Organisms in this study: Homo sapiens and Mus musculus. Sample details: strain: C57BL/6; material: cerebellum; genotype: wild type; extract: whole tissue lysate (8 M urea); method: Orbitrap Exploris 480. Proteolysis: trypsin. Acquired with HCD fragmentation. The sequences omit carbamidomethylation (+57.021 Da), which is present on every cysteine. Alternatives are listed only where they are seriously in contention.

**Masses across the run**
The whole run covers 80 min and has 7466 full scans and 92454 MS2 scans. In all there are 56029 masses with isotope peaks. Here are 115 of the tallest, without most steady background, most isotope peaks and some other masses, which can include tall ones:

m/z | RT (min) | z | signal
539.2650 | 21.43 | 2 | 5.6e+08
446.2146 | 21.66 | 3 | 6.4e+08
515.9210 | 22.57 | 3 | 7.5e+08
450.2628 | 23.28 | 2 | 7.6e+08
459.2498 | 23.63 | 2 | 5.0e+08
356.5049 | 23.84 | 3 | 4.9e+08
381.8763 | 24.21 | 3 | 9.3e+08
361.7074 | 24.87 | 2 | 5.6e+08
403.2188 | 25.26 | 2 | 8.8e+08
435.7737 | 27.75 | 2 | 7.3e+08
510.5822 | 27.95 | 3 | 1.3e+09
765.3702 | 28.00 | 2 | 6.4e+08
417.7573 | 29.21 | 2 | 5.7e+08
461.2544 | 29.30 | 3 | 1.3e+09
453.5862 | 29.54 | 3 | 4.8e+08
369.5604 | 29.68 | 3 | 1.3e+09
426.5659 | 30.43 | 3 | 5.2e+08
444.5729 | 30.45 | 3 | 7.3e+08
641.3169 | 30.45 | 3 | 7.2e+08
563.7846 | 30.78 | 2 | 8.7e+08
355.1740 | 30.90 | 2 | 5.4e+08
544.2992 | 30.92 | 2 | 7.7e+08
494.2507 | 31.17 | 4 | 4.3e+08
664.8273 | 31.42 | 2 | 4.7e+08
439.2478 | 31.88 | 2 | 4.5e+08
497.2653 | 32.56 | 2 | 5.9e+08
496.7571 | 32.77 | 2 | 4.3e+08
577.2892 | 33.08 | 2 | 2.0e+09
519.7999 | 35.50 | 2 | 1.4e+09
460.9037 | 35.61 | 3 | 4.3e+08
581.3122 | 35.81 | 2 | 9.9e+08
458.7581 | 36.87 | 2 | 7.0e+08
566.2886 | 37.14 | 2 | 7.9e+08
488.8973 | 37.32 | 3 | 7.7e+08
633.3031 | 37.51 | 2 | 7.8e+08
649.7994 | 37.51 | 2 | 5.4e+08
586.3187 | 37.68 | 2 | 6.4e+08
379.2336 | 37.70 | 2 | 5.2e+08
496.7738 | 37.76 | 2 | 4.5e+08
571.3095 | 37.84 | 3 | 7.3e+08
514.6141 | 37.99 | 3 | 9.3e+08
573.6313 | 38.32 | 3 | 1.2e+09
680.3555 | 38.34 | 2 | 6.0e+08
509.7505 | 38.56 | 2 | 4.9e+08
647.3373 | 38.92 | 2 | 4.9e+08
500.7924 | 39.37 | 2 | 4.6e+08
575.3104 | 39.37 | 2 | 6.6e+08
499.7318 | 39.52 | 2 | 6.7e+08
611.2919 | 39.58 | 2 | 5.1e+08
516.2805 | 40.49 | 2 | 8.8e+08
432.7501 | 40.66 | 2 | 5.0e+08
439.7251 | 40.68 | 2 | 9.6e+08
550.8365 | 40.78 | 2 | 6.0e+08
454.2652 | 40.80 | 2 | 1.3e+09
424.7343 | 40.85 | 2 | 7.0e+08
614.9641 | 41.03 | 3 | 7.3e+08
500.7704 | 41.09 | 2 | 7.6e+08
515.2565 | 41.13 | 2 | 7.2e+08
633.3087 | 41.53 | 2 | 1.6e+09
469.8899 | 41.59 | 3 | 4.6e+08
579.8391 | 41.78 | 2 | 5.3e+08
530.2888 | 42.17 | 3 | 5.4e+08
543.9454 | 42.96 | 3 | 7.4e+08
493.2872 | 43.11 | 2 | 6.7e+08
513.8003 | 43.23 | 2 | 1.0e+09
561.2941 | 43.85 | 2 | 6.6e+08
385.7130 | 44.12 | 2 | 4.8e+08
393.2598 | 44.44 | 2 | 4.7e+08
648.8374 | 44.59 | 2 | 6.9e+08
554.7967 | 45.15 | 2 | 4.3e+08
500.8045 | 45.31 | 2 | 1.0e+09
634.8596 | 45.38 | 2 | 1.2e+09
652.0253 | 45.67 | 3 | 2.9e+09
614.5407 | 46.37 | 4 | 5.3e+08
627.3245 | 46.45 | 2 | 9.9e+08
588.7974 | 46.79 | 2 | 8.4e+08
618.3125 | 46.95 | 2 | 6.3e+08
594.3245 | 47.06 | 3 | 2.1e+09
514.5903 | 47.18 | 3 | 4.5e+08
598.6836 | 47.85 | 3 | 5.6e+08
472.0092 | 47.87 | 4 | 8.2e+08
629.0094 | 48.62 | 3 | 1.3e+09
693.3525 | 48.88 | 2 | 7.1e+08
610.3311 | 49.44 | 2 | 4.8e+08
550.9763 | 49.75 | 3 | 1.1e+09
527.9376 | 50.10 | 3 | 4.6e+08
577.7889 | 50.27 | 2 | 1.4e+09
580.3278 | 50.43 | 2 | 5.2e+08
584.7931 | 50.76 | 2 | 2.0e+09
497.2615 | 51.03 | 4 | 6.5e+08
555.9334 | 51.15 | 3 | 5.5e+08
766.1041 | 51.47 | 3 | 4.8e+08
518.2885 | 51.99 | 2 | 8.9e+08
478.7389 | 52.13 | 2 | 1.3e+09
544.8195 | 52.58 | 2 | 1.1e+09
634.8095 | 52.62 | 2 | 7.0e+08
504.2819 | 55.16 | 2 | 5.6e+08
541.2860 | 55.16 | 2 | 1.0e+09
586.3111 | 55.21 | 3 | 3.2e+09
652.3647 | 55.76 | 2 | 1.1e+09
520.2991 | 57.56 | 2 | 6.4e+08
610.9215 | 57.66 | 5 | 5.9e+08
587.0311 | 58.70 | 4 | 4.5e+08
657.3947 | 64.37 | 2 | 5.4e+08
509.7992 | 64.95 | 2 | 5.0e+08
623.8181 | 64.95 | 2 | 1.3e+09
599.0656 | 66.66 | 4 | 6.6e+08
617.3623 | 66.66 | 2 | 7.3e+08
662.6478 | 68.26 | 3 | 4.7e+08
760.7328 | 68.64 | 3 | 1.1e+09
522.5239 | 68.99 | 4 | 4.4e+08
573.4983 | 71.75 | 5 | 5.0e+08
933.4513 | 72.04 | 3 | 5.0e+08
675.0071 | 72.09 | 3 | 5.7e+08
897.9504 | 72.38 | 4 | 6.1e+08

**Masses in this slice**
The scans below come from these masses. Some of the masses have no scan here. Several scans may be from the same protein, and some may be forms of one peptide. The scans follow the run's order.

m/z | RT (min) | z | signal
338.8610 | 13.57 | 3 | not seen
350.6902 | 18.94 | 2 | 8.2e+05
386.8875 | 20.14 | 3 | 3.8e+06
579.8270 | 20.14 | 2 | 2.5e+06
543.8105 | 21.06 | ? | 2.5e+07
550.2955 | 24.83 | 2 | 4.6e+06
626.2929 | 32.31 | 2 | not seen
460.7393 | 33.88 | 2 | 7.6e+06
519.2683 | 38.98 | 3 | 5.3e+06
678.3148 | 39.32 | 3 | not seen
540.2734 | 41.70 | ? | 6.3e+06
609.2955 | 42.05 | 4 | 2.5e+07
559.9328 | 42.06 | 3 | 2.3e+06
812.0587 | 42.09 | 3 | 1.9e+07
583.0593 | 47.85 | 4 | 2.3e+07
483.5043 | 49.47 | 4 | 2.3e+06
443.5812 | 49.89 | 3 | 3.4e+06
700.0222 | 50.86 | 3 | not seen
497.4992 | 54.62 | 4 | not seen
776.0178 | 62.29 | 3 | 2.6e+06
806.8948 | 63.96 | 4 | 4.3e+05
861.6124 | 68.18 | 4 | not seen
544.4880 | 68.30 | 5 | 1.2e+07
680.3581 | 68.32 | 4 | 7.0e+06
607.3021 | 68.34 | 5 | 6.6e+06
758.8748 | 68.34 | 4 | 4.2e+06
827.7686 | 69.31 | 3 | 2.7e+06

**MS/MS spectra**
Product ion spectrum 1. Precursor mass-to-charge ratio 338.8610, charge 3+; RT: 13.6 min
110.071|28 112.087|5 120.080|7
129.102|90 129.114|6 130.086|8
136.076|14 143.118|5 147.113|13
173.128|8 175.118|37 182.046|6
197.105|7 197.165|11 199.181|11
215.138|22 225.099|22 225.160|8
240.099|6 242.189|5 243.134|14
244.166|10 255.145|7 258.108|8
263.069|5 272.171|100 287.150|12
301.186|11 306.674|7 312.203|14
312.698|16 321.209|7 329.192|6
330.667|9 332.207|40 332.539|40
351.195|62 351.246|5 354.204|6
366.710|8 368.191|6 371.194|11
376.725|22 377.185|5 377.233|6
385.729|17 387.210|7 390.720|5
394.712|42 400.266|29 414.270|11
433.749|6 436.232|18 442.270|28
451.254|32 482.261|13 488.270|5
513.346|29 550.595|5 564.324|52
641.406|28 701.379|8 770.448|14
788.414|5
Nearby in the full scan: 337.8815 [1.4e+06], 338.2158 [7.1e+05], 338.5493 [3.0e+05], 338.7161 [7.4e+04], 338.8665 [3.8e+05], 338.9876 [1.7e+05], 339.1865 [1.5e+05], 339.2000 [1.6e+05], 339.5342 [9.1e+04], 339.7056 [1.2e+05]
Marked peaks: 175.118 [y1], 272.171 [y2], 329.192 [y3], 442.270 [y4], 701.379 [y6], 351.195 [y6(2+)], 788.414 [y7], 394.712 [y7(2+)], 451.254 [y8(2+)], 255.145 [y2-17], 199.181 [a2], 112.087 [Imm-R-17], 129.114 [Imm-R]
Putative peptide: LLSCVLGPR
Confidence: very likely
Also possible: none close
Protein: Phosphatidylserine lipase ABHD16A (Abhd16a, Q9Z1Q2)

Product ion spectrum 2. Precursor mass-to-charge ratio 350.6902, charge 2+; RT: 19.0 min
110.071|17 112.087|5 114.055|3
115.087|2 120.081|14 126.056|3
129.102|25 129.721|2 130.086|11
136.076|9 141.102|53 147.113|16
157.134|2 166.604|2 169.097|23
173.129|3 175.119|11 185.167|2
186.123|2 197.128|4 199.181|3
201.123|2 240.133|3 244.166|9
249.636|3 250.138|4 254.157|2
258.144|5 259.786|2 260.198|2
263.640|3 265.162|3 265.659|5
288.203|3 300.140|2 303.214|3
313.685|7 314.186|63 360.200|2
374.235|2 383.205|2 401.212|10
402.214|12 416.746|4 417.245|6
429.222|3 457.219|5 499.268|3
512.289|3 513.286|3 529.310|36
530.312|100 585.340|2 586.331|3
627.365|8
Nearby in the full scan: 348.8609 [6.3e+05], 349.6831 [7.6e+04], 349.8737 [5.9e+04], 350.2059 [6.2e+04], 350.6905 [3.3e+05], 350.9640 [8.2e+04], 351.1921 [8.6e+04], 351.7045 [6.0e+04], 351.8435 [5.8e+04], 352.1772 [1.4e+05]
Marked peaks: -
Putative peptide: unassigned

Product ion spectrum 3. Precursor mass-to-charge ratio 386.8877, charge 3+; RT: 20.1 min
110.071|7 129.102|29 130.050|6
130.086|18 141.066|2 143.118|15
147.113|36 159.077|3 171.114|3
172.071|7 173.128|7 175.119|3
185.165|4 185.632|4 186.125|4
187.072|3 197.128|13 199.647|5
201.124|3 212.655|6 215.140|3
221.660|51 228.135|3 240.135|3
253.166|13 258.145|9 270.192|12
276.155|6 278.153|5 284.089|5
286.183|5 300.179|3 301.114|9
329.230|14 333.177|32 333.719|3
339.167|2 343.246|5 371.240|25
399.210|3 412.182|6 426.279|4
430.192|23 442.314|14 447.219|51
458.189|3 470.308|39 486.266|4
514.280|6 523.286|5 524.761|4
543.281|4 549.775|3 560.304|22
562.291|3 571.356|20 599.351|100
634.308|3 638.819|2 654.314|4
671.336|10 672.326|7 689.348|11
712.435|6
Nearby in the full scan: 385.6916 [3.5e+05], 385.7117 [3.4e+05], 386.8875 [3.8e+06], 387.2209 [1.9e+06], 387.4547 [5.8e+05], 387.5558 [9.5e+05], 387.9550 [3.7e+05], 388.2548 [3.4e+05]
Marked peaks: 147.113 [y1], 276.155 [y2], 333.177 [y3], 447.219 [y4], 560.304 [y5], 689.348 [y6], 523.286 [y9(2+)], 270.192 [b2], 371.240 [b3], 186.125 [b3(2+)], 470.308 [b4], 599.351 [b5], 300.179 [b5(2+)], 712.435 [b6], 129.102 [y1-18], 130.086 [y1-17], 258.145 [y2-18], 430.192 [y4-17], 543.281 [y5-17], 671.336 [y6-18], 514.280 [y9-18(2+)], 253.166 [b2-17], 343.246 [a3], 442.314 [a4], 571.356 [a5], 159.077 [int. GE-28], 172.071 [int. NG], 173.128 [int. TV-28], 187.072 [int. GE], 201.124 [int. TV], 228.135 [int. IN], 301.114 [int. NGE], 486.266 [int. RTVE]
Putative peptide: IRTVEINGEK
Confidence: near certain
Also possible: none close
Protein: Ras-related protein Rab-35 (Rab35, Q6PHN9)

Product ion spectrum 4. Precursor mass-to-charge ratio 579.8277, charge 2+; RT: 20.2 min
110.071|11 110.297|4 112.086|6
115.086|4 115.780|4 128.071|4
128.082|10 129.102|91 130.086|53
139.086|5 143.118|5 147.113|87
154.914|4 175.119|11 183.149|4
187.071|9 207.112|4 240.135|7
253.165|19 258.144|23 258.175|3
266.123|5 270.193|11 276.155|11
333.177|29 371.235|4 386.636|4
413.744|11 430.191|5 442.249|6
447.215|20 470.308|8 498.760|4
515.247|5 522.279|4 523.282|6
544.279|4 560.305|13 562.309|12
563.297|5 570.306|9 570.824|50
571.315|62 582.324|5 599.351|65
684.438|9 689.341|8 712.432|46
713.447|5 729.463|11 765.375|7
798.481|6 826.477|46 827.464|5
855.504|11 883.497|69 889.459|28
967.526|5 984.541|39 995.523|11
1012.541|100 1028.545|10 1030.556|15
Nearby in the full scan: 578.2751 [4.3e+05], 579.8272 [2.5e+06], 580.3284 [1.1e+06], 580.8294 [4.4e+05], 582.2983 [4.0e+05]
The same neutral mass as scan 3, at another charge and at about the same time. The peaks in common include scan 3's b6, y1, y2, y3, y4, y5, y6 and y9(2+).
Marked peaks: 147.113 [y1], 276.155 [y2], 333.177 [y3], 447.215 [y4], 560.305 [y5], 689.341 [y6], 889.459 [y8], 523.282 [y9(2+)], 270.193 [b2], 371.235 [b3], 470.308 [b4], 599.351 [b5], 712.432 [b6], 826.477 [b7], 413.744 [b7(2+)], 883.497 [b8], 442.249 [b8(2+)], 1012.541 [b9], 129.102 [y1-18], 130.086 [y1-17], 258.144 [y2-18], 430.191 [y4-17], 1028.545 [y9-17], 253.165 [b2-17], 582.324 [b5-17], 995.523 [b9-17], 684.438 [a6], 798.481 [a7], 855.504 [a8], 984.541 [a9], 570.824 [prec-18(2+)], 571.315 [prec-17(2+)], 187.071 [int. GE], 112.086 [Imm-R-17]
Putative peptide: IRTVEINGEK
Confidence: near certain
Also possible: none close
Protein: Ras-related protein Rab-35 (Rab35, Q6PHN9)

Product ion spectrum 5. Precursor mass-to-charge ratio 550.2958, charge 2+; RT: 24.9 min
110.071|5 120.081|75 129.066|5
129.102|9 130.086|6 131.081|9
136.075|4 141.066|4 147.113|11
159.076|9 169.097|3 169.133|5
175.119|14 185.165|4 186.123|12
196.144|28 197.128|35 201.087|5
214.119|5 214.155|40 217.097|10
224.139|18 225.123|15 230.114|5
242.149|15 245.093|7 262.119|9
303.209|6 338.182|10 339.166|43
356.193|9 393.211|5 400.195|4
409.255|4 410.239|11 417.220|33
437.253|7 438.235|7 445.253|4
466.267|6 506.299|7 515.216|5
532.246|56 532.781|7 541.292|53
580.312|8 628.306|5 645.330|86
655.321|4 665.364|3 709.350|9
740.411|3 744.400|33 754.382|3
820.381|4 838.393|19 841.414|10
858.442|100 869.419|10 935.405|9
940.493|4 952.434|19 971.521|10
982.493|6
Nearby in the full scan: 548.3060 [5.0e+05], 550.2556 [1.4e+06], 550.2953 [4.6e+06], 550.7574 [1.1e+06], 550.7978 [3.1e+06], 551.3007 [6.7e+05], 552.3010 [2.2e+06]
Marked peaks: 175.119 [y1], 417.220 [y3], 532.246 [y4], 645.330 [y5], 744.400 [y6], 858.442 [y7], 971.521 [y8], 242.149 [b2], 356.193 [b3], 400.195 [y3-17], 515.216 [y4-17], 628.306 [y5-17], 841.414 [y7-17], 224.139 [b2-18], 225.123 [b2-17], 338.182 [b3-18], 339.166 [b3-17], 437.253 [b4-18], 438.235 [b4-17], 665.364 [b6-18], 214.155 [a2], 541.292 [prec-18(2+)], 186.123 [int. NV-28], 214.119 [int. NV]
Putative peptide: QLNVIDNQR
Confidence: near certain
Also possible: none close
Protein: Rap guanine nucleotide exchange factor 4 (Rapgef4, Q9EQZ6)

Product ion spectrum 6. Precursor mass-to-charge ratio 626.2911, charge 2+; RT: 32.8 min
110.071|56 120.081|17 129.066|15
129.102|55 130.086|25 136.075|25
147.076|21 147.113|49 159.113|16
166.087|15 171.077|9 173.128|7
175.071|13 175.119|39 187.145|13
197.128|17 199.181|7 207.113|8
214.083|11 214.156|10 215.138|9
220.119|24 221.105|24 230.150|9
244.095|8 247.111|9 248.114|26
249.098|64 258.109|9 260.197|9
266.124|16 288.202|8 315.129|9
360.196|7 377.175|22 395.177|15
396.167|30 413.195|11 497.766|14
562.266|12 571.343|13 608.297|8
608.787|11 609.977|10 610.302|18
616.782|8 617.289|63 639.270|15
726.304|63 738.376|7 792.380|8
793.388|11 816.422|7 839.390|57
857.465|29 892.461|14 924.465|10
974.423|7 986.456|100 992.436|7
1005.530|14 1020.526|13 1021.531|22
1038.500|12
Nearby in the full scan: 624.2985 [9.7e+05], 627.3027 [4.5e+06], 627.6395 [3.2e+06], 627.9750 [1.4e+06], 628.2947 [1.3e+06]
Marked peaks: 175.119 [y1], 377.175 [y3], 639.270 [y5], 726.304 [y6], 839.390 [y7], 986.456 [y8], 562.266 [y9(2+)], 266.124 [b2], 413.195 [b3], 248.114 [b2-18], 249.098 [b2-17], 395.177 [b3-18], 396.167 [b3-17], 617.289 [prec-18(2+)], 110.071 [Imm-H], 120.081 [Imm-F]
Putative peptide: QHFISFDSDR
Confidence: near certain
Also possible: none close
Protein: Sorcin (Sri, Q6P069)

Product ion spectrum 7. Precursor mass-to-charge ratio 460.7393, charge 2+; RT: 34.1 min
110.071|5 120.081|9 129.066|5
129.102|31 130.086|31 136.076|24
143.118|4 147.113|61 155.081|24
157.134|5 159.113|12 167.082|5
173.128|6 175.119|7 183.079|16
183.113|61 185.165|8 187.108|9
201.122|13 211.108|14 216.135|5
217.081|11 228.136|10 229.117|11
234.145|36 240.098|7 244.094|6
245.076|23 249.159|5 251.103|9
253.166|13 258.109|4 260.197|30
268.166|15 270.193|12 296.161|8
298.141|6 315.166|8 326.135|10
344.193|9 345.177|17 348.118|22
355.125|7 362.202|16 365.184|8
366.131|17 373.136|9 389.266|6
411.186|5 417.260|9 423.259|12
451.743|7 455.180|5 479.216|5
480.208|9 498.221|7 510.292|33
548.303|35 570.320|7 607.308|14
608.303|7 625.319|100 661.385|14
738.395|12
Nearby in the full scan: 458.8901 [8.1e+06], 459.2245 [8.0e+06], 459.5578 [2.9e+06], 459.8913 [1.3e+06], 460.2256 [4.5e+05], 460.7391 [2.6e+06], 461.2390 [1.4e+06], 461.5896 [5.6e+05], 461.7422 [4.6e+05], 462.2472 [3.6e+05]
Marked peaks: -
Putative peptide: not identified

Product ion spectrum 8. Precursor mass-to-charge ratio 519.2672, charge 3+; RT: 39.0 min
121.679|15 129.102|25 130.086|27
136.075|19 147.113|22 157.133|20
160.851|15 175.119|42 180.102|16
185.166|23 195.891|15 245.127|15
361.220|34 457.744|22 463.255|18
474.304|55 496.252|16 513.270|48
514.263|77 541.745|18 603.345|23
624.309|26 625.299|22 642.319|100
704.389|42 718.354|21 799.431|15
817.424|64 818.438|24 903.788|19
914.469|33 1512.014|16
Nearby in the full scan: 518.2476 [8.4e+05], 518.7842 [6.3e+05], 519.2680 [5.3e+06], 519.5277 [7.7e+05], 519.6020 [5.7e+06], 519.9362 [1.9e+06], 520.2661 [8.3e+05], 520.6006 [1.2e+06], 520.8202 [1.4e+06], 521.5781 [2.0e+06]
Marked peaks: 175.119 [y1], 361.220 [y3], 474.304 [y4], 603.345 [y5], 817.424 [y7], 914.469 [y8], 457.744 [y8(2+)], 514.263 [b4], 642.319 [b5], 541.745 [b9(2+)], 245.127 [y2-17], 496.252 [b4-18], 624.309 [b5-18], 625.299 [b5-17], 513.270 [prec-18(3+)]
Putative peptide: ERLDQPMT[-18.0106]EIVSR
Confidence: toss-up
Also possible: none close
Protein: Ubiquitin-like modifier-activating enzyme 1 (Uba1, Q02053), if the peptide is right

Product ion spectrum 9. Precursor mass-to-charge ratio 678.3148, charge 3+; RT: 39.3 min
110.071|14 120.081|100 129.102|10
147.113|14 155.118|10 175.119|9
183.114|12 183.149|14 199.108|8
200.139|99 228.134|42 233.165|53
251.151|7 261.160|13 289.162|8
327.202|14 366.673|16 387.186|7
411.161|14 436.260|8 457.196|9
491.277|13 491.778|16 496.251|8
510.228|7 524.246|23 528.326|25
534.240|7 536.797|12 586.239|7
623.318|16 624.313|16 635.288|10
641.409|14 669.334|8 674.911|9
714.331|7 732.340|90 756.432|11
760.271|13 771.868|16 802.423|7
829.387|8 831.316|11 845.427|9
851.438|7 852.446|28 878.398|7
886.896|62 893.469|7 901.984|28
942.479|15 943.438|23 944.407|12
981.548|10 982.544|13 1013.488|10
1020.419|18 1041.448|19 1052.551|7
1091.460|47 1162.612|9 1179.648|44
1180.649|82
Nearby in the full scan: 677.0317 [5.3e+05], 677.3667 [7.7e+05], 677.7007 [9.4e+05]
Marked peaks: 147.113 [y1], 534.240 [y4], 635.288 [y5], 732.340 [y6], 366.673 [y6(2+)], 845.427 [y7], 942.479 [y8], 771.868 [y13(2+)], 829.387 [y14(2+)], 886.896 [y15(2+)], 943.438 [y16(2+)], 261.160 [b2], 1020.419 [b8], 1091.460 [b9], 129.102 [y1-18], 387.186 [y3-18], 714.331 [y6-18], 233.165 [a2], 199.108 [int. PT], 457.196 [int. PTEE], 586.239 [int. PTEEE], 120.081 [Imm-F]
Putative peptide: FLDDEREDAPLPTEEEK
Confidence: near certain
Also possible: none close
Protein: Rap guanine nucleotide exchange factor 4 (Rapgef4, Q9EQZ6)
Probable second peptide in the scan: NLVTGDHIPTPQDLPQRK, charge 3, m/z 677.03; its peaks: 228.134 [b2], 327.202 [b3], 528.326 [y4], 641.409 [y5], 756.432 [y6], 981.548 [y8], 1179.648 [y10]

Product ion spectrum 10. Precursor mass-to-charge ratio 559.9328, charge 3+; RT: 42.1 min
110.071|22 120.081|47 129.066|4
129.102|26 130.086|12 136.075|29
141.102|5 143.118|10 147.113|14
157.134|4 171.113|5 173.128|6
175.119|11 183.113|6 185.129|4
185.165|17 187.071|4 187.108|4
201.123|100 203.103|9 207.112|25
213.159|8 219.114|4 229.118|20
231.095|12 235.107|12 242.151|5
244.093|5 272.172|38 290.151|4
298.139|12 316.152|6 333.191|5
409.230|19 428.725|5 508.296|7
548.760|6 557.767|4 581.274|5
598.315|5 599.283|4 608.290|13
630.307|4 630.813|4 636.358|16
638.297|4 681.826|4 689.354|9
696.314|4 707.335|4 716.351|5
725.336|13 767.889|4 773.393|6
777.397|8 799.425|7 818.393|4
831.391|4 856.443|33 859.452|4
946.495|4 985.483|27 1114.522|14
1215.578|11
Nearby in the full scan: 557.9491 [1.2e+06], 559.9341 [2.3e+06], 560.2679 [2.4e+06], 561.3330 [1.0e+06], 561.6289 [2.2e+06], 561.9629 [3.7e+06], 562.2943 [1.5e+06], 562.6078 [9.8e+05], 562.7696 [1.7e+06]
Marked peaks: 175.119 [y1], 272.172 [y2], 409.230 [y3], 508.296 [y4], 636.358 [y5], 799.425 [y6], 856.443 [y7], 428.725 [y7(2+)], 985.483 [y8], 1114.522 [y9], 557.767 [y9(2+)], 1215.578 [y10], 608.290 [y10(2+)], 681.826 [y11(2+)], 725.336 [y12(2+)], 229.118 [b2], 316.152 [b3], 548.760 [y9-18(2+)], 599.283 [y10-18(2+)], 298.139 [b3-18], 201.123 [a2], 187.071 [int. EG], 203.103 [int. TE-28], 207.112 [int. SF-28], 231.095 [int. TE], 235.107 [int. SF], 110.071 [Imm-H], 120.081 [Imm-F], 136.075 [Imm-Y]
Putative peptide: DLSFTEEGYQVHPR
Confidence: near certain
Also possible: none close
Protein: Glutamate receptor ionotropic, NMDA 2A (Grin2a, P35436)

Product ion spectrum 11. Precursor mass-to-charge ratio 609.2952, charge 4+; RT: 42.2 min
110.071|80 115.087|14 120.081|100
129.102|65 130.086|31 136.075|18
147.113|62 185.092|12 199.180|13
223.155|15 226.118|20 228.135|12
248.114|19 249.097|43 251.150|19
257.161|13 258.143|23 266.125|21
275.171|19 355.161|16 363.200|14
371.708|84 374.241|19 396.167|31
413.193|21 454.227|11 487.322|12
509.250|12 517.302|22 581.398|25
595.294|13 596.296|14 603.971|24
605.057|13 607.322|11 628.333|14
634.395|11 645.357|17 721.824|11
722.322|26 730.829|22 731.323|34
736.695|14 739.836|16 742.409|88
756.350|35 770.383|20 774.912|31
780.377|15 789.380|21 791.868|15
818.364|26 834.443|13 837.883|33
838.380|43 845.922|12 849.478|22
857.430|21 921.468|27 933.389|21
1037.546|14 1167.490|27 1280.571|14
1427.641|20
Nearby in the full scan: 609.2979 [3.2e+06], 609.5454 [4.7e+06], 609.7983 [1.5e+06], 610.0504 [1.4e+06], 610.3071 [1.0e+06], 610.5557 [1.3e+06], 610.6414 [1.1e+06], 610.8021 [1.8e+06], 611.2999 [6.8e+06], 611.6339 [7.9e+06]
Marked peaks: 147.113 [y1], 275.171 [y2], 517.302 [y4], 645.357 [y5], 742.409 [y6], 371.708 [y6(2+)], 857.430 [y7], 266.125 [b2], 413.193 [b3], 739.836 [b13(2+)], 129.102 [y1-18], 130.086 [y1-17], 257.161 [y2-18], 258.143 [y2-17], 628.333 [y5-17], 248.114 [b2-18], 249.097 [b2-17], 396.167 [b3-17], 509.250 [b4-17], 595.294 [b5-18], 730.829 [b13-18(2+)], 731.323 [b13-17(2+)], 837.883 [b15-18(2+)], 226.118 [int. PQ], 355.161 [int. PQE], 110.071 [Imm-H], 120.081 [Imm-F], 838.380 [b15-18(2+) isotope]
Putative peptide: QHFISFDSDRSGTVDPQELQK
Confidence: near certain
Also possible: none close
Protein: Sorcin (Sri, Q6P069)
Probable second peptide in the scan: QTLEEHYGDKPVGMGGTFIVQK, charge 4, m/z 609.31; its peaks: 374.241 [y3], 487.322 [y4], 634.395 [y5], 849.478 [y8], 1037.546 [y10]

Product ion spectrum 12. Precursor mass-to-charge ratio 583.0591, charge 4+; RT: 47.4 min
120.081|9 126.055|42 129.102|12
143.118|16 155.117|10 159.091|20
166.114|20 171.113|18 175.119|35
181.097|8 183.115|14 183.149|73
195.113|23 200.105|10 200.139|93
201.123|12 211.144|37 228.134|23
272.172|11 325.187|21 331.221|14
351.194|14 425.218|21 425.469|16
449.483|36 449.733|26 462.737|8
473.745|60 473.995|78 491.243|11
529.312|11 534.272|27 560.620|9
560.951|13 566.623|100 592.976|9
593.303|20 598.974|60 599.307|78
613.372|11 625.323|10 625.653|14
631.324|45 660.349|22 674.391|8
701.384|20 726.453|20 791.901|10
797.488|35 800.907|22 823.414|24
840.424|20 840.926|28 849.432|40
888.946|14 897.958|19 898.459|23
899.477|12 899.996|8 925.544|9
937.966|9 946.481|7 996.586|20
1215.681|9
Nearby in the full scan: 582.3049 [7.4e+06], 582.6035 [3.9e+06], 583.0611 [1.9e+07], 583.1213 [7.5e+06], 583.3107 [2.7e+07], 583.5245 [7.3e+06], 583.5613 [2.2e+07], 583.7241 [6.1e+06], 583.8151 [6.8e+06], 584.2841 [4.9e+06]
Marked peaks: 175.119 [y1], 331.221 [y2], 166.114 [y2(2+)], 462.737 [y7(2+)], 800.907 [y14(2+)], 534.272 [y14(3+)], 849.432 [y15(2+)], 566.623 [y15(3+)], 897.958 [y16(2+)], 598.974 [y16(3+)], 946.481 [y17(2+)], 631.324 [y17(3+)], 228.134 [b2], 325.187 [b3], 791.901 [y14-18(2+)], 840.424 [y15-18(2+)], 888.946 [y16-18(2+)], 937.966 [y17-17(2+)], 200.139 [a2], 599.307 [y16(3+) isotope], 840.926 [y15-18(2+) isotope], 898.459 [y16(2+) isotope]
Putative peptide: NLPLPPPPPPRGGDLMAYDRR
Confidence: very likely
Also possible: none close
Protein: Heterogeneous nuclear ribonucleoprotein K (Hnrnpk, P61979)
Probable second peptide in the scan: AVAQALEVIPR, charge 2, m/z 583.85; its peaks: 171.113 [b2], 272.172 [y2], 726.453 [y6], 797.488 [y7], 925.544 [y8], 996.586 [y9]

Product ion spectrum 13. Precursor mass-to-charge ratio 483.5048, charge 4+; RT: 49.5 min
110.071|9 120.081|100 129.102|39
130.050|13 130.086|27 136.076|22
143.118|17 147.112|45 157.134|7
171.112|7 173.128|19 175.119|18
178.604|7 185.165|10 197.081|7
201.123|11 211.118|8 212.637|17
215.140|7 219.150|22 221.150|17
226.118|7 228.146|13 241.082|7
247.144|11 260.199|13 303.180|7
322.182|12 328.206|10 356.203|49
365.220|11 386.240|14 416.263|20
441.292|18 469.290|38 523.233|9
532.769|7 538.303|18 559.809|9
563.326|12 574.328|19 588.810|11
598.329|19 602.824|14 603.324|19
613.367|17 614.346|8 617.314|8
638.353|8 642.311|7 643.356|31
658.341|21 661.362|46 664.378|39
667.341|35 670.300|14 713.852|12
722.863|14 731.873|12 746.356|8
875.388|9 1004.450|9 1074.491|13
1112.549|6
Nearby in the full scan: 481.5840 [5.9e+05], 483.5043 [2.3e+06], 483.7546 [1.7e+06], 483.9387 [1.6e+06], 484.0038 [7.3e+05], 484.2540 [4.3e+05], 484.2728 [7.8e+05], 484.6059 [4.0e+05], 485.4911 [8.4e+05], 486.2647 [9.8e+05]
Marked peaks: 147.112 [y1], 260.199 [y2], 574.328 [y5], 538.303 [y9(2+)], 602.824 [y10(2+)], 667.341 [y11(2+)], 731.873 [y12(2+)], 228.146 [b2], 356.203 [b3], 178.604 [b3(2+)], 469.290 [b4], 598.329 [b5], 129.102 [y1-18], 130.086 [y1-17], 658.341 [y11-18(2+)], 722.863 [y12-18(2+)], 211.118 [b2-17], 328.206 [a3], 441.292 [a4], 603.324 [y10(2+) isotope]
Putative peptide: ARQLEEELRTMDQALK
Confidence: near certain
Also possible: none close
Protein: Isoform 2 of Tropomyosin beta chain (Tpm2, P58774-2) (or a close relative)

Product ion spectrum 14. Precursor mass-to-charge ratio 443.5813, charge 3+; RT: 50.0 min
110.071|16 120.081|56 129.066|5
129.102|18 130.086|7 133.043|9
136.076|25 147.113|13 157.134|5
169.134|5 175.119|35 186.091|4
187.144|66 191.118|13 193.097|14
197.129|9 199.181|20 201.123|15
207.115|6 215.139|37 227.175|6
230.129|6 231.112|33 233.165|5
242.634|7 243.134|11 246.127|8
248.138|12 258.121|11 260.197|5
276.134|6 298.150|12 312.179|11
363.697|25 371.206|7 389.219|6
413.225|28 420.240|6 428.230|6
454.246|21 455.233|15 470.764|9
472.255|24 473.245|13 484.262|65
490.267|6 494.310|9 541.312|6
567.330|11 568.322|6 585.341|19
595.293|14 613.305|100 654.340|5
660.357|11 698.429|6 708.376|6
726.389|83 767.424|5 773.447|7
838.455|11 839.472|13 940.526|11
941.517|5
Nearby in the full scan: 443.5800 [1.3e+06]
Marked peaks: 175.119 [y1], 312.179 [y2], 413.225 [y3], 207.115 [y3(2+)], 484.262 [y4], 242.634 [y4(2+)], 613.305 [y5], 726.389 [y6], 363.697 [y6(2+)], 839.472 [y7], 420.240 [y7(2+)], 940.526 [y8], 470.764 [y8(2+)], 276.134 [b2], 389.219 [b3], 490.267 [b4], 595.293 [y5-18], 298.150 [y5-18(2+)], 708.376 [y6-18], 258.121 [b2-18], 371.206 [b3-18], 472.255 [b4-18], 585.341 [b5-18], 698.429 [b6-18], 248.138 [a2], 187.144 [int. IT-28], 197.129 [int. IT-18], 199.181 [int. IL-28], 215.139 [int. IT], 227.175 [int. IL], 243.134 [int. LE], 110.071 [Imm-H], 120.081 [Imm-F]
Putative peptide: QFITILEATHR
Confidence: near certain
Also possible: none close
Protein: Phosphatidylserine lipase ABHD16A (Abhd16a, Q9Z1Q2)

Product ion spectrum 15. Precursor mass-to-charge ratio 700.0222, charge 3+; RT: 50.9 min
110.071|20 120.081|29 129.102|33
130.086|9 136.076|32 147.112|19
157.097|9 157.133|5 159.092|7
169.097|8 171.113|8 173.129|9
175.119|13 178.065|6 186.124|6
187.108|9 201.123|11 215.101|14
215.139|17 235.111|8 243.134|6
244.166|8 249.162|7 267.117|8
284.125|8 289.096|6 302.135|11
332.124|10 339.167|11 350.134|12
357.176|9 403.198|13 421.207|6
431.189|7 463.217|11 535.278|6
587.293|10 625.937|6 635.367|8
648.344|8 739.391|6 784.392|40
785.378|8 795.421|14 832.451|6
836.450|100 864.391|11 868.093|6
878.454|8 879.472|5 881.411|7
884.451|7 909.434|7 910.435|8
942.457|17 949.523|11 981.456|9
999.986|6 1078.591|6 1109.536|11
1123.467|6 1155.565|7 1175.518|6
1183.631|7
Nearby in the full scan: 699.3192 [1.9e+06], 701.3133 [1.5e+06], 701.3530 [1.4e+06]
Marked peaks: 147.112 [y1], 832.451 [y7], 1078.591 [y9], 784.392 [y14(2+)], 884.451 [y16(2+)], 999.986 [y19(2+)], 157.097 [b2], 130.086 [y1-17], 129.102 [a2], 120.081 [Imm-F]
Putative peptide: VGSSSLPSSSMFVLGRTEEK
Confidence: very likely
Also possible: none close
Protein: Nuclear pore complex protein Nup153 (Nup153, E9Q3G8)

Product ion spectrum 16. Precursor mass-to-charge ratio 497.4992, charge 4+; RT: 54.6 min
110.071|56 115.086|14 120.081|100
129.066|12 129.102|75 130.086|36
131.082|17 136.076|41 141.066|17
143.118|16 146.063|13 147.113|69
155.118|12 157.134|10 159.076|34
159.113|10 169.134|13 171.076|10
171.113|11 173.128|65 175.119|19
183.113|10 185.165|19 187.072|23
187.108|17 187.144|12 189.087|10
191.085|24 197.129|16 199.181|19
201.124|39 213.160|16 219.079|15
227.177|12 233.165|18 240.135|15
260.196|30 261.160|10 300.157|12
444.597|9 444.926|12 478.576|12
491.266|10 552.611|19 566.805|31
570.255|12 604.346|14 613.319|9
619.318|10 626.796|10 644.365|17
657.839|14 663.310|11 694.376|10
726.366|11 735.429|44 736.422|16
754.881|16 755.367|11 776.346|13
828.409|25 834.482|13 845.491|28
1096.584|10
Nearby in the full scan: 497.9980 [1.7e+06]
Marked peaks: 147.113 [y1], 260.196 [y2], 491.266 [y4], 604.346 [y5], 845.491 [y8], 1096.584 [y11], 657.839 [y13(2+)], 726.366 [y14(2+)], 754.881 [y15(2+)], 828.409 [y16(2+)], 552.611 [y16(3+)], 619.318 [y18(3+)], 219.079 [b2], 129.102 [y1-18], 130.086 [y1-17], 191.085 [a2], 110.071 [Imm-H], 120.081 [Imm-F]
Putative peptide: MSIFGHSMGGHGALICALK
Confidence: near certain
Also possible: none close
Protein: S-formylglutathione hydrolase (Esd, Q9R0P3)

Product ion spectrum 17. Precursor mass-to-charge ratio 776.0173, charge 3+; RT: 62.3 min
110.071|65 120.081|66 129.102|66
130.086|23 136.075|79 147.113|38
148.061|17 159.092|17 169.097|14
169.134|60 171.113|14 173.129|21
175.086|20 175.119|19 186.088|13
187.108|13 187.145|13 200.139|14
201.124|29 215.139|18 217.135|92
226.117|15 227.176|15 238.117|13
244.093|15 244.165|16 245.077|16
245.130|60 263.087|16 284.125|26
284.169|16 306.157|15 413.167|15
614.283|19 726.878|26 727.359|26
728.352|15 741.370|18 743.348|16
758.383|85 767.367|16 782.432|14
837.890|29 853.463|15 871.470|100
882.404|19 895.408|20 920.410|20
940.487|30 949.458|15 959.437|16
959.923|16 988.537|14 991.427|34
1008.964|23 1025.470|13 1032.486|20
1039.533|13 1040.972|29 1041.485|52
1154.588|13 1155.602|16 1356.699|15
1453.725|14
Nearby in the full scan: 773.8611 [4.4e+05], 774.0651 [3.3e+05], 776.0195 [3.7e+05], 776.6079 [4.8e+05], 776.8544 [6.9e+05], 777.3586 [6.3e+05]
Marked peaks: 147.113 [y1], 741.370 [y6], 882.404 [y15(2+)], 991.427 [y17(2+)], 1040.972 [y18(2+)], 245.130 [b2], 129.102 [y1-18], 130.086 [y1-17], 959.437 [y17-64(2+)], 1008.964 [y18-64(2+)], 217.135 [a2], 120.081 [Imm-F]
Putative peptide: LMVSMLDRDMSGTM[+15.9949]GFNEFK selected as M+1
Confidence: long shot
Also possible: LMVSMLDRDM[+15.9949]SGTMGFNEFK selected as M+1, long shot
Protein: Sorcin (Sri, Q6P069), if the peptide is right

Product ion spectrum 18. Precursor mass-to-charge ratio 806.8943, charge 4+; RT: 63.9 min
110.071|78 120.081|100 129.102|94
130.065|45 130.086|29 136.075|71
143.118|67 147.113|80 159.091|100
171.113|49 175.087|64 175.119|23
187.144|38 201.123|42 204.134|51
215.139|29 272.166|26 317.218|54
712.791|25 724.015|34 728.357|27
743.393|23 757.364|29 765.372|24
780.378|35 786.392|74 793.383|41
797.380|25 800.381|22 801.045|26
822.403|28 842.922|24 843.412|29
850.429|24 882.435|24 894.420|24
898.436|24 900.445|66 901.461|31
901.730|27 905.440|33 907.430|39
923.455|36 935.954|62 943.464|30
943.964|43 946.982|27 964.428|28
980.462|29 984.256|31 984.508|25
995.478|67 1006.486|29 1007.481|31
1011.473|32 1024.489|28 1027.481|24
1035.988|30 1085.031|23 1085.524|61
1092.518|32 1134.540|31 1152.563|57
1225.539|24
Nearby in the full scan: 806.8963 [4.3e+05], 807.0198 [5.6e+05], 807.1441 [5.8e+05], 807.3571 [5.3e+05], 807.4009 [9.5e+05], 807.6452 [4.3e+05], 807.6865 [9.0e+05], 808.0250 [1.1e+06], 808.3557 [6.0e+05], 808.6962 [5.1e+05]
Marked peaks: 147.113 [y1], 204.134 [y2], 317.218 [y3], 786.392 [y13(2+)], 842.922 [y14(2+)], 900.445 [y15(2+)], 935.954 [y16(2+)], 171.113 [b2], 822.403 [b8], 923.455 [b9], 1024.489 [b10], 1152.563 [b11], 129.102 [y1-18], 130.086 [y1-17], 1092.518 [y18-17(2+)], 905.440 [b9-18], 1006.486 [b10-18], 1007.481 [b10-17], 1134.540 [b11-18], 143.118 [a2], 187.144 [int. TL-28], 201.123 [int. VT], 215.139 [int. TL], 110.071 [Imm-H], 120.081 [Imm-F], 136.075 [Imm-Y], 159.091 [Imm-W]
Putative peptide: AVTLHDQGTTQW[+15.9949]ADLSSQFYLREEDIGK
Confidence: toss-up
Also possible: none close
Protein: Ubiquitin-like modifier-activating enzyme 1 (Uba1, Q02053), if the peptide is right

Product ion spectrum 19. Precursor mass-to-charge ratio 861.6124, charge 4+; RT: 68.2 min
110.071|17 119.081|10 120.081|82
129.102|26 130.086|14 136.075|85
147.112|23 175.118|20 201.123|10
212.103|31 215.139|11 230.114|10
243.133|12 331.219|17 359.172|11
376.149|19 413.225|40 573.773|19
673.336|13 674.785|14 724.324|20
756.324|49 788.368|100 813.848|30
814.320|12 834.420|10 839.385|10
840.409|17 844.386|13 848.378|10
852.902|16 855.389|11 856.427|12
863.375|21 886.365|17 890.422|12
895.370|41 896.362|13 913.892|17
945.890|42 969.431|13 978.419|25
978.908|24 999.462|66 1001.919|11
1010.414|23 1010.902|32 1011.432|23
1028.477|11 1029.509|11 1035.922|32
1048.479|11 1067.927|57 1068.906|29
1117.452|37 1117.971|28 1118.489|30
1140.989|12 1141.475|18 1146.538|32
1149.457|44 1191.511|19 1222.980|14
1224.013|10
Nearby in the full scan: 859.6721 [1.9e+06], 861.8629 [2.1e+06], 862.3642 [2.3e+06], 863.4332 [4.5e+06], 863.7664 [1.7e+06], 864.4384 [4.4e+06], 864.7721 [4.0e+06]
Marked peaks: 175.118 [y1], 331.219 [y2], 839.385 [y6], 674.785 [y11(2+)], 756.324 [y12(2+)], 813.848 [y13(2+)], 895.370 [y14(2+)], 945.890 [y15(2+)], 1010.414 [y16(2+)], 1067.927 [y17(2+)], 1149.457 [y18(2+)], 1222.980 [y19(2+)], 413.225 [b4], 673.336 [b6], 788.368 [b7], 999.462 [b9], 1146.538 [b10], 573.773 [b10(2+)], 724.324 [y12-64(2+)], 863.375 [y14-64(2+)], 886.365 [y14-18(2+)], 913.892 [y15-64(2+)], 978.419 [y16-64(2+)], 1035.922 [y17-64(2+)], 212.103 [int. PN], 359.172 [int. PNF], 376.149 [int. PYD], 120.081 [Imm-F], 136.075 [Imm-Y]
Putative peptide: GRAQPYDPNFYDETYDYGGFTM[+15.9949]MFDDRR
Confidence: likely
Also possible: GRAQPYDPNFYDETYDYGGFTMM[+15.9949]FDDRR, long shot
Protein: Heterogeneous nuclear ribonucleoprotein K (Hnrnpk, P61979)

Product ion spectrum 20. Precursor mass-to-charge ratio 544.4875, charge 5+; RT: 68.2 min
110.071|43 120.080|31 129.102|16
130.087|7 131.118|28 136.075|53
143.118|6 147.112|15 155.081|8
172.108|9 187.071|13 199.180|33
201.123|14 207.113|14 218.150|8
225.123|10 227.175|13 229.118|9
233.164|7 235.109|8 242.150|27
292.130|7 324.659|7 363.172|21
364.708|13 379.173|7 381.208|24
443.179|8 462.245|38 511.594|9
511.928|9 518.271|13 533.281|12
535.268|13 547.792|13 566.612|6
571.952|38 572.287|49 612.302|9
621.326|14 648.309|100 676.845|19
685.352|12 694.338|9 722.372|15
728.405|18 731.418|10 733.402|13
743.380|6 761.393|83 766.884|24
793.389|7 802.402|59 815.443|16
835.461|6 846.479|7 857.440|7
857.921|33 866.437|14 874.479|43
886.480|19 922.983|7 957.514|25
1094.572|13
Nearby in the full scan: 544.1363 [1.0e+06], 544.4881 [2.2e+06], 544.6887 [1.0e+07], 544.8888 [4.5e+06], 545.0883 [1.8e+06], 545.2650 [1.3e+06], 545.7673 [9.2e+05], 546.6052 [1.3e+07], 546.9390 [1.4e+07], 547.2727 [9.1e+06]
Marked peaks: 147.112 [y1], 218.150 [y2], 381.208 [y3], 518.271 [y4], 728.405 [y6], 364.708 [y6(2+)], 815.443 [y7], 886.480 [y8], 957.514 [y9], 1094.572 [y10], 547.792 [y10(2+)], 621.326 [y11(2+)], 685.352 [y12(2+)], 766.884 [y13(2+)], 511.594 [y13(3+)], 802.402 [y14(2+)], 535.268 [y14(3+)], 866.437 [y15(2+)], 922.983 [y16(2+)], 363.172 [b4], 462.245 [b5], 533.281 [b6], 648.309 [b7], 324.659 [b7(2+)], 761.393 [b8], 874.479 [b9], 129.102 [y1-18], 130.087 [y1-17], 201.123 [y2-17], 676.845 [y12-17(2+)], 793.389 [y14-18(2+)], 857.921 [y15-17(2+)], 743.380 [b8-18], 733.402 [a8], 846.479 [a9], 155.081 [int. GP], 187.071 [int. AD], 199.180 [int. LL-28], 207.113 [int. AY-28], 227.175 [int. LL], 229.118 [int. DL], 235.109 [int. AY], 242.150 [int. LQ], 292.130 [int. YQ], 110.071 [Imm-H], 120.080 [Imm-F], 136.075 [Imm-Y], 511.928 [y13(3+) isotope]
Putative peptide: HGPAVADLLLQAYQFHAASPLHYAK
Confidence: near certain
Also possible: none close
Protein: BTB/POZ domain-containing protein 17 (Btbd17, Q9DB72)

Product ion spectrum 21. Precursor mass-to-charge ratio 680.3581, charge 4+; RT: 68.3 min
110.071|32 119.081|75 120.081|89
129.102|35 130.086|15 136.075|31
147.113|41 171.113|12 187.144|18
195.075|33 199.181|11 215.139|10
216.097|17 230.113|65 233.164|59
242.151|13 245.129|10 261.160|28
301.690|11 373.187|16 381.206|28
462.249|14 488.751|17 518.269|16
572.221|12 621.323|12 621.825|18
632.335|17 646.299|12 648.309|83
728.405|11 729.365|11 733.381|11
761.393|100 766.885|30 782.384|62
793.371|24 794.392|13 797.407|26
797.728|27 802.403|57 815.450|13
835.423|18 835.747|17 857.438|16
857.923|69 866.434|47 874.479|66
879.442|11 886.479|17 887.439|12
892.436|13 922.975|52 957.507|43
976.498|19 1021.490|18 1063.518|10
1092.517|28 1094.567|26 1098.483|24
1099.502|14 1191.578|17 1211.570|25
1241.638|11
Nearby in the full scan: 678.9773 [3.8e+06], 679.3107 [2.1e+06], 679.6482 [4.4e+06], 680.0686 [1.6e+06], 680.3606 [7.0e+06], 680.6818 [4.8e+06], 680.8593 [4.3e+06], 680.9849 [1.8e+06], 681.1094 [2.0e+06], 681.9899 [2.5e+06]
The same neutral mass as scan 20, at another charge and at about the same time. Shared peaks include scan 20's y8, y9, y10, y11(2+), y13(2+), y14(2+), y15(2+) and y16(2+).
Marked peaks: 147.113 [y1], 518.269 [y4], 728.405 [y6], 815.450 [y7], 886.479 [y8], 957.507 [y9], 1094.567 [y10], 1241.638 [y11], 621.323 [y11(2+)], 766.885 [y13(2+)], 802.403 [y14(2+)], 866.434 [y15(2+)], 922.975 [y16(2+)], 462.249 [b5], 648.309 [b7], 761.393 [b8], 381.206 [b8(2+)], 874.479 [b9], 129.102 [y1-18], 130.086 [y1-17], 857.438 [y15-18(2+)], 857.923 [y15-17(2+)], 171.113 [int. AV], 230.113 [int. AAS], 242.151 [int. LQ], 110.071 [Imm-H], 120.081 [Imm-F], 136.075 [Imm-Y], 621.825 [y11(2+) isotope]
Putative peptide: HGPAVADLLLQAYQFHAASPLHYAK
Confidence: near certain
Also possible: none close
Protein: BTB/POZ domain-containing protein 17 (Btbd17, Q9DB72)
Probable second peptide in the scan: FLSQPFQVAEVFTGHM[+15.9949]GK, charge 3, m/z 680.34; its peaks: 261.160 [b2], 646.299 [y6], 793.371 [y7], 892.436 [y8], 1092.517 [y10], 1191.578 [y11]

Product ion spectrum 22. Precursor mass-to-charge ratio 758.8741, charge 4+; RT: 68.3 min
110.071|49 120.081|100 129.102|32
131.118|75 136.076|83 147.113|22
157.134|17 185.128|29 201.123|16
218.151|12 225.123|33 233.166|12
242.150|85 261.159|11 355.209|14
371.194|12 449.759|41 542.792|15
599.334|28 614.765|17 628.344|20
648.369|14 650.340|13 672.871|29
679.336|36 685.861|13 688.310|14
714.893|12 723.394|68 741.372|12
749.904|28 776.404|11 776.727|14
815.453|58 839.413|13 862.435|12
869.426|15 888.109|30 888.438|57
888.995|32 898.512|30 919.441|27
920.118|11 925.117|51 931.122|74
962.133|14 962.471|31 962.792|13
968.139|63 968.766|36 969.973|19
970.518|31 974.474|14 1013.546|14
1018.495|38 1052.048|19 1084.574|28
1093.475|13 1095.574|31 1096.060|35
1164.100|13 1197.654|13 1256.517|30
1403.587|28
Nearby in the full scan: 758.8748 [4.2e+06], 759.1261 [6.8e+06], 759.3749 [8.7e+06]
Marked peaks: 147.113 [y1], 218.151 [y2], 355.209 [y3], 648.369 [y5], 898.512 [y7], 449.759 [y7(2+)], 1013.546 [y8], 1084.574 [y9], 542.792 [y9(2+)], 1197.654 [y10], 599.334 [y10(2+)], 672.871 [y11(2+)], 723.394 [y12(2+)], 815.453 [y14(2+)], 888.995 [y15(2+)], 970.518 [y16(2+)], 1052.048 [y17(2+)], 1095.574 [y18(2+)], 1164.100 [y19(2+)], 776.404 [y19(3+)], 888.109 [y22(3+)], 931.122 [y23(3+)], 242.150 [b2], 371.194 [b3], 1093.475 [b9], 1256.517 [b10], 1403.587 [b11], 962.792 [b24(3+)], 129.102 [y1-18], 201.123 [y2-17], 749.904 [y13-18(2+)], 225.123 [b2-17], 157.134 [int. IA-28], 185.128 [int. IA], 233.166 [int. FI-28], 261.159 [int. FI], 110.071 [Imm-H], 120.081 [Imm-F], 136.076 [Imm-Y], 888.438 [y22(3+) isotope]
Putative peptide: LQEGYDHSYYFIATFIADHIRHHAK
Confidence: near certain
Also possible: none close
Protein: S-formylglutathione hydrolase (Esd, Q9R0P3)

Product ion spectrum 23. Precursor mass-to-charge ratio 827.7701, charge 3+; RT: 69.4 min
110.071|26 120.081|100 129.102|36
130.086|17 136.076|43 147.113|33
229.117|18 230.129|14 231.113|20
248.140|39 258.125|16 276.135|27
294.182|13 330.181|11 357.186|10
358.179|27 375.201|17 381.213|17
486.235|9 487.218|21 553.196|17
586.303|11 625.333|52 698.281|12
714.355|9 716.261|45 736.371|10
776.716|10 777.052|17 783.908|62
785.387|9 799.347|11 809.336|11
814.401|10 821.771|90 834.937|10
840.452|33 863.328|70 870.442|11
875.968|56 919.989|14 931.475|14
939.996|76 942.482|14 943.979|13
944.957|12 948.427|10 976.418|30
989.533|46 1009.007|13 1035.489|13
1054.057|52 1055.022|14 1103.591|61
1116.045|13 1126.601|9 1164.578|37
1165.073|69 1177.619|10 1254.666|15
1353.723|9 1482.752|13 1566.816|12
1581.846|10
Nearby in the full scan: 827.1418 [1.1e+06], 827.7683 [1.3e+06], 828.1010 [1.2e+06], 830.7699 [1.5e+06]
Marked peaks: 147.113 [y1], 294.182 [y2], 381.213 [y3], 625.333 [y5], 1566.816 [y14], 783.908 [y14(2+)], 840.452 [y15(2+)], 875.968 [y16(2+)], 939.996 [y17(2+)], 989.533 [y18(2+)], 1054.057 [y19(2+)], 1103.591 [y20(2+)], 276.135 [b2], 375.201 [b3], 129.102 [y1-18], 130.086 [y1-17], 736.371 [y6-17], 931.475 [y17-17(2+)], 258.125 [b2-18], 357.186 [b3-18], 358.179 [b3-17], 486.235 [b4-18], 487.218 [b4-17], 714.355 [b6-17], 785.387 [b7-17], 919.989 [b17-18(2+)], 248.140 [a2], 821.771 [prec-18(3+)], 229.117 [int. VE], 120.081 [Imm-F]
Putative peptide: QFVEVQALPSRGAMTLQPFSFK
Confidence: near certain
Also possible: none close
Protein: Leucine-rich repeat LGI family member 2 (Lgi2, Q8K4Z0)
Probable second peptide in the scan: HGAGDDYFIPSQEFLEAERMHSLSYYLK, charge 4, m/z 826.64; its peaks: 553.196 [b6], 716.261 [b7], 863.328 [b8], 976.418 [b9]

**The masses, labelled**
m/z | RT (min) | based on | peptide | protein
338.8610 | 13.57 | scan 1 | LLSCVLGPR | Abhd16a
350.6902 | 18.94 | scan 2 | not assigned | -
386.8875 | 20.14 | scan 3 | IRTVEINGEK | Rab35
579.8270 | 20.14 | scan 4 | IRTVEINGEK | Rab35
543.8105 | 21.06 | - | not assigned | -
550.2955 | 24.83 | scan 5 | QLNVIDNQR | Rapgef4
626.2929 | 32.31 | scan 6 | QHFISFDSDR | Sri
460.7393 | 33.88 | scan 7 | not assigned | -
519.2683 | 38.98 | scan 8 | ERLDQPMT[-18.0106]EIVSR (uncertain) | Uba1, if the peptide is right
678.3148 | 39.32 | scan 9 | FLDDEREDAPLPTEEEK | Rapgef4
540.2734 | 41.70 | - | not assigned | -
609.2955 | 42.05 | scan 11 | QHFISFDSDRSGTVDPQELQK | Sri
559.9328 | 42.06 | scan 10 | DLSFTEEGYQVHPR | Grin2a
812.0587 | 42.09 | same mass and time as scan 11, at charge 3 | QHFISFDSDRSGTVDPQELQK | Sri
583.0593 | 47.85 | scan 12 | NLPLPPPPPPRGGDLMAYDRR | Hnrnpk
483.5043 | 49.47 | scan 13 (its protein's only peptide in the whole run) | ARQLEEELRTMDQALK | Tpm2 (or a close relative) (rests on one peptide)
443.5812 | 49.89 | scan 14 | QFITILEATHR | Abhd16a
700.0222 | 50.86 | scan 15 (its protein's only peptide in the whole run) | VGSSSLPSSSMFVLGRTEEK | Nup153 (rests on one peptide)
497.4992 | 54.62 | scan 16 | MSIFGHSMGGHGALICALK | Esd
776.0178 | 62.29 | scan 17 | LMVSMLDRDMSGTM[+15.9949]GFNEFK selected as M+1 (only a guess) | Sri, if the peptide is right
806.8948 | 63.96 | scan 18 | AVTLHDQGTTQW[+15.9949]ADLSSQFYLREEDIGK (only a guess) | Uba1, if the peptide is right
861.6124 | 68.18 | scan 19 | GRAQPYDPNFYDETYDYGGFTM[+15.9949]MFDDRR (site uncertain) | Hnrnpk
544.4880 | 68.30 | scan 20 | HGPAVADLLLQAYQFHAASPLHYAK | Btbd17
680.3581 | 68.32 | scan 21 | HGPAVADLLLQAYQFHAASPLHYAK | Btbd17
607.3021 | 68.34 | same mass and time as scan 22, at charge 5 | LQEGYDHSYYFIATFIADHIRHHAK | Esd
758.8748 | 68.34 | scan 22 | LQEGYDHSYYFIATFIADHIRHHAK | Esd
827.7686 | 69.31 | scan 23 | QFVEVQALPSRGAMTLQPFSFK | Lgi2

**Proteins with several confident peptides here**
- Scans 1 and 14: 2 peptides of Phosphatidylserine lipase ABHD16A (Abhd16a, Q9Z1Q2). These scans cover residues 4-12 and 126-136 of its 558 residues.
- Scans 5 and 9: 2 peptides of Rap guanine nucleotide exchange factor 4 (Rapgef4, Q9EQZ6). These scans cover residues 289-305 and 989-997 of its 1011 residues.
- Scans 6 and 11: 2 peptides of Sorcin (Sri, Q6P069). These scans cover residues 107-127 of its 198 residues. Scan 17 may belong here too.
- Scans 12 and 19: 2 peptides of Heterogeneous nuclear ribonucleoprotein K (Hnrnpk, P61979). These scans cover residues 220-247 and 306-326 of its 463 residues.
- Scans 16 and 22: 2 peptides of S-formylglutathione hydrolase (Esd, Q9R0P3). These scans cover residues 143-161 and 254-278 of its 282 residues.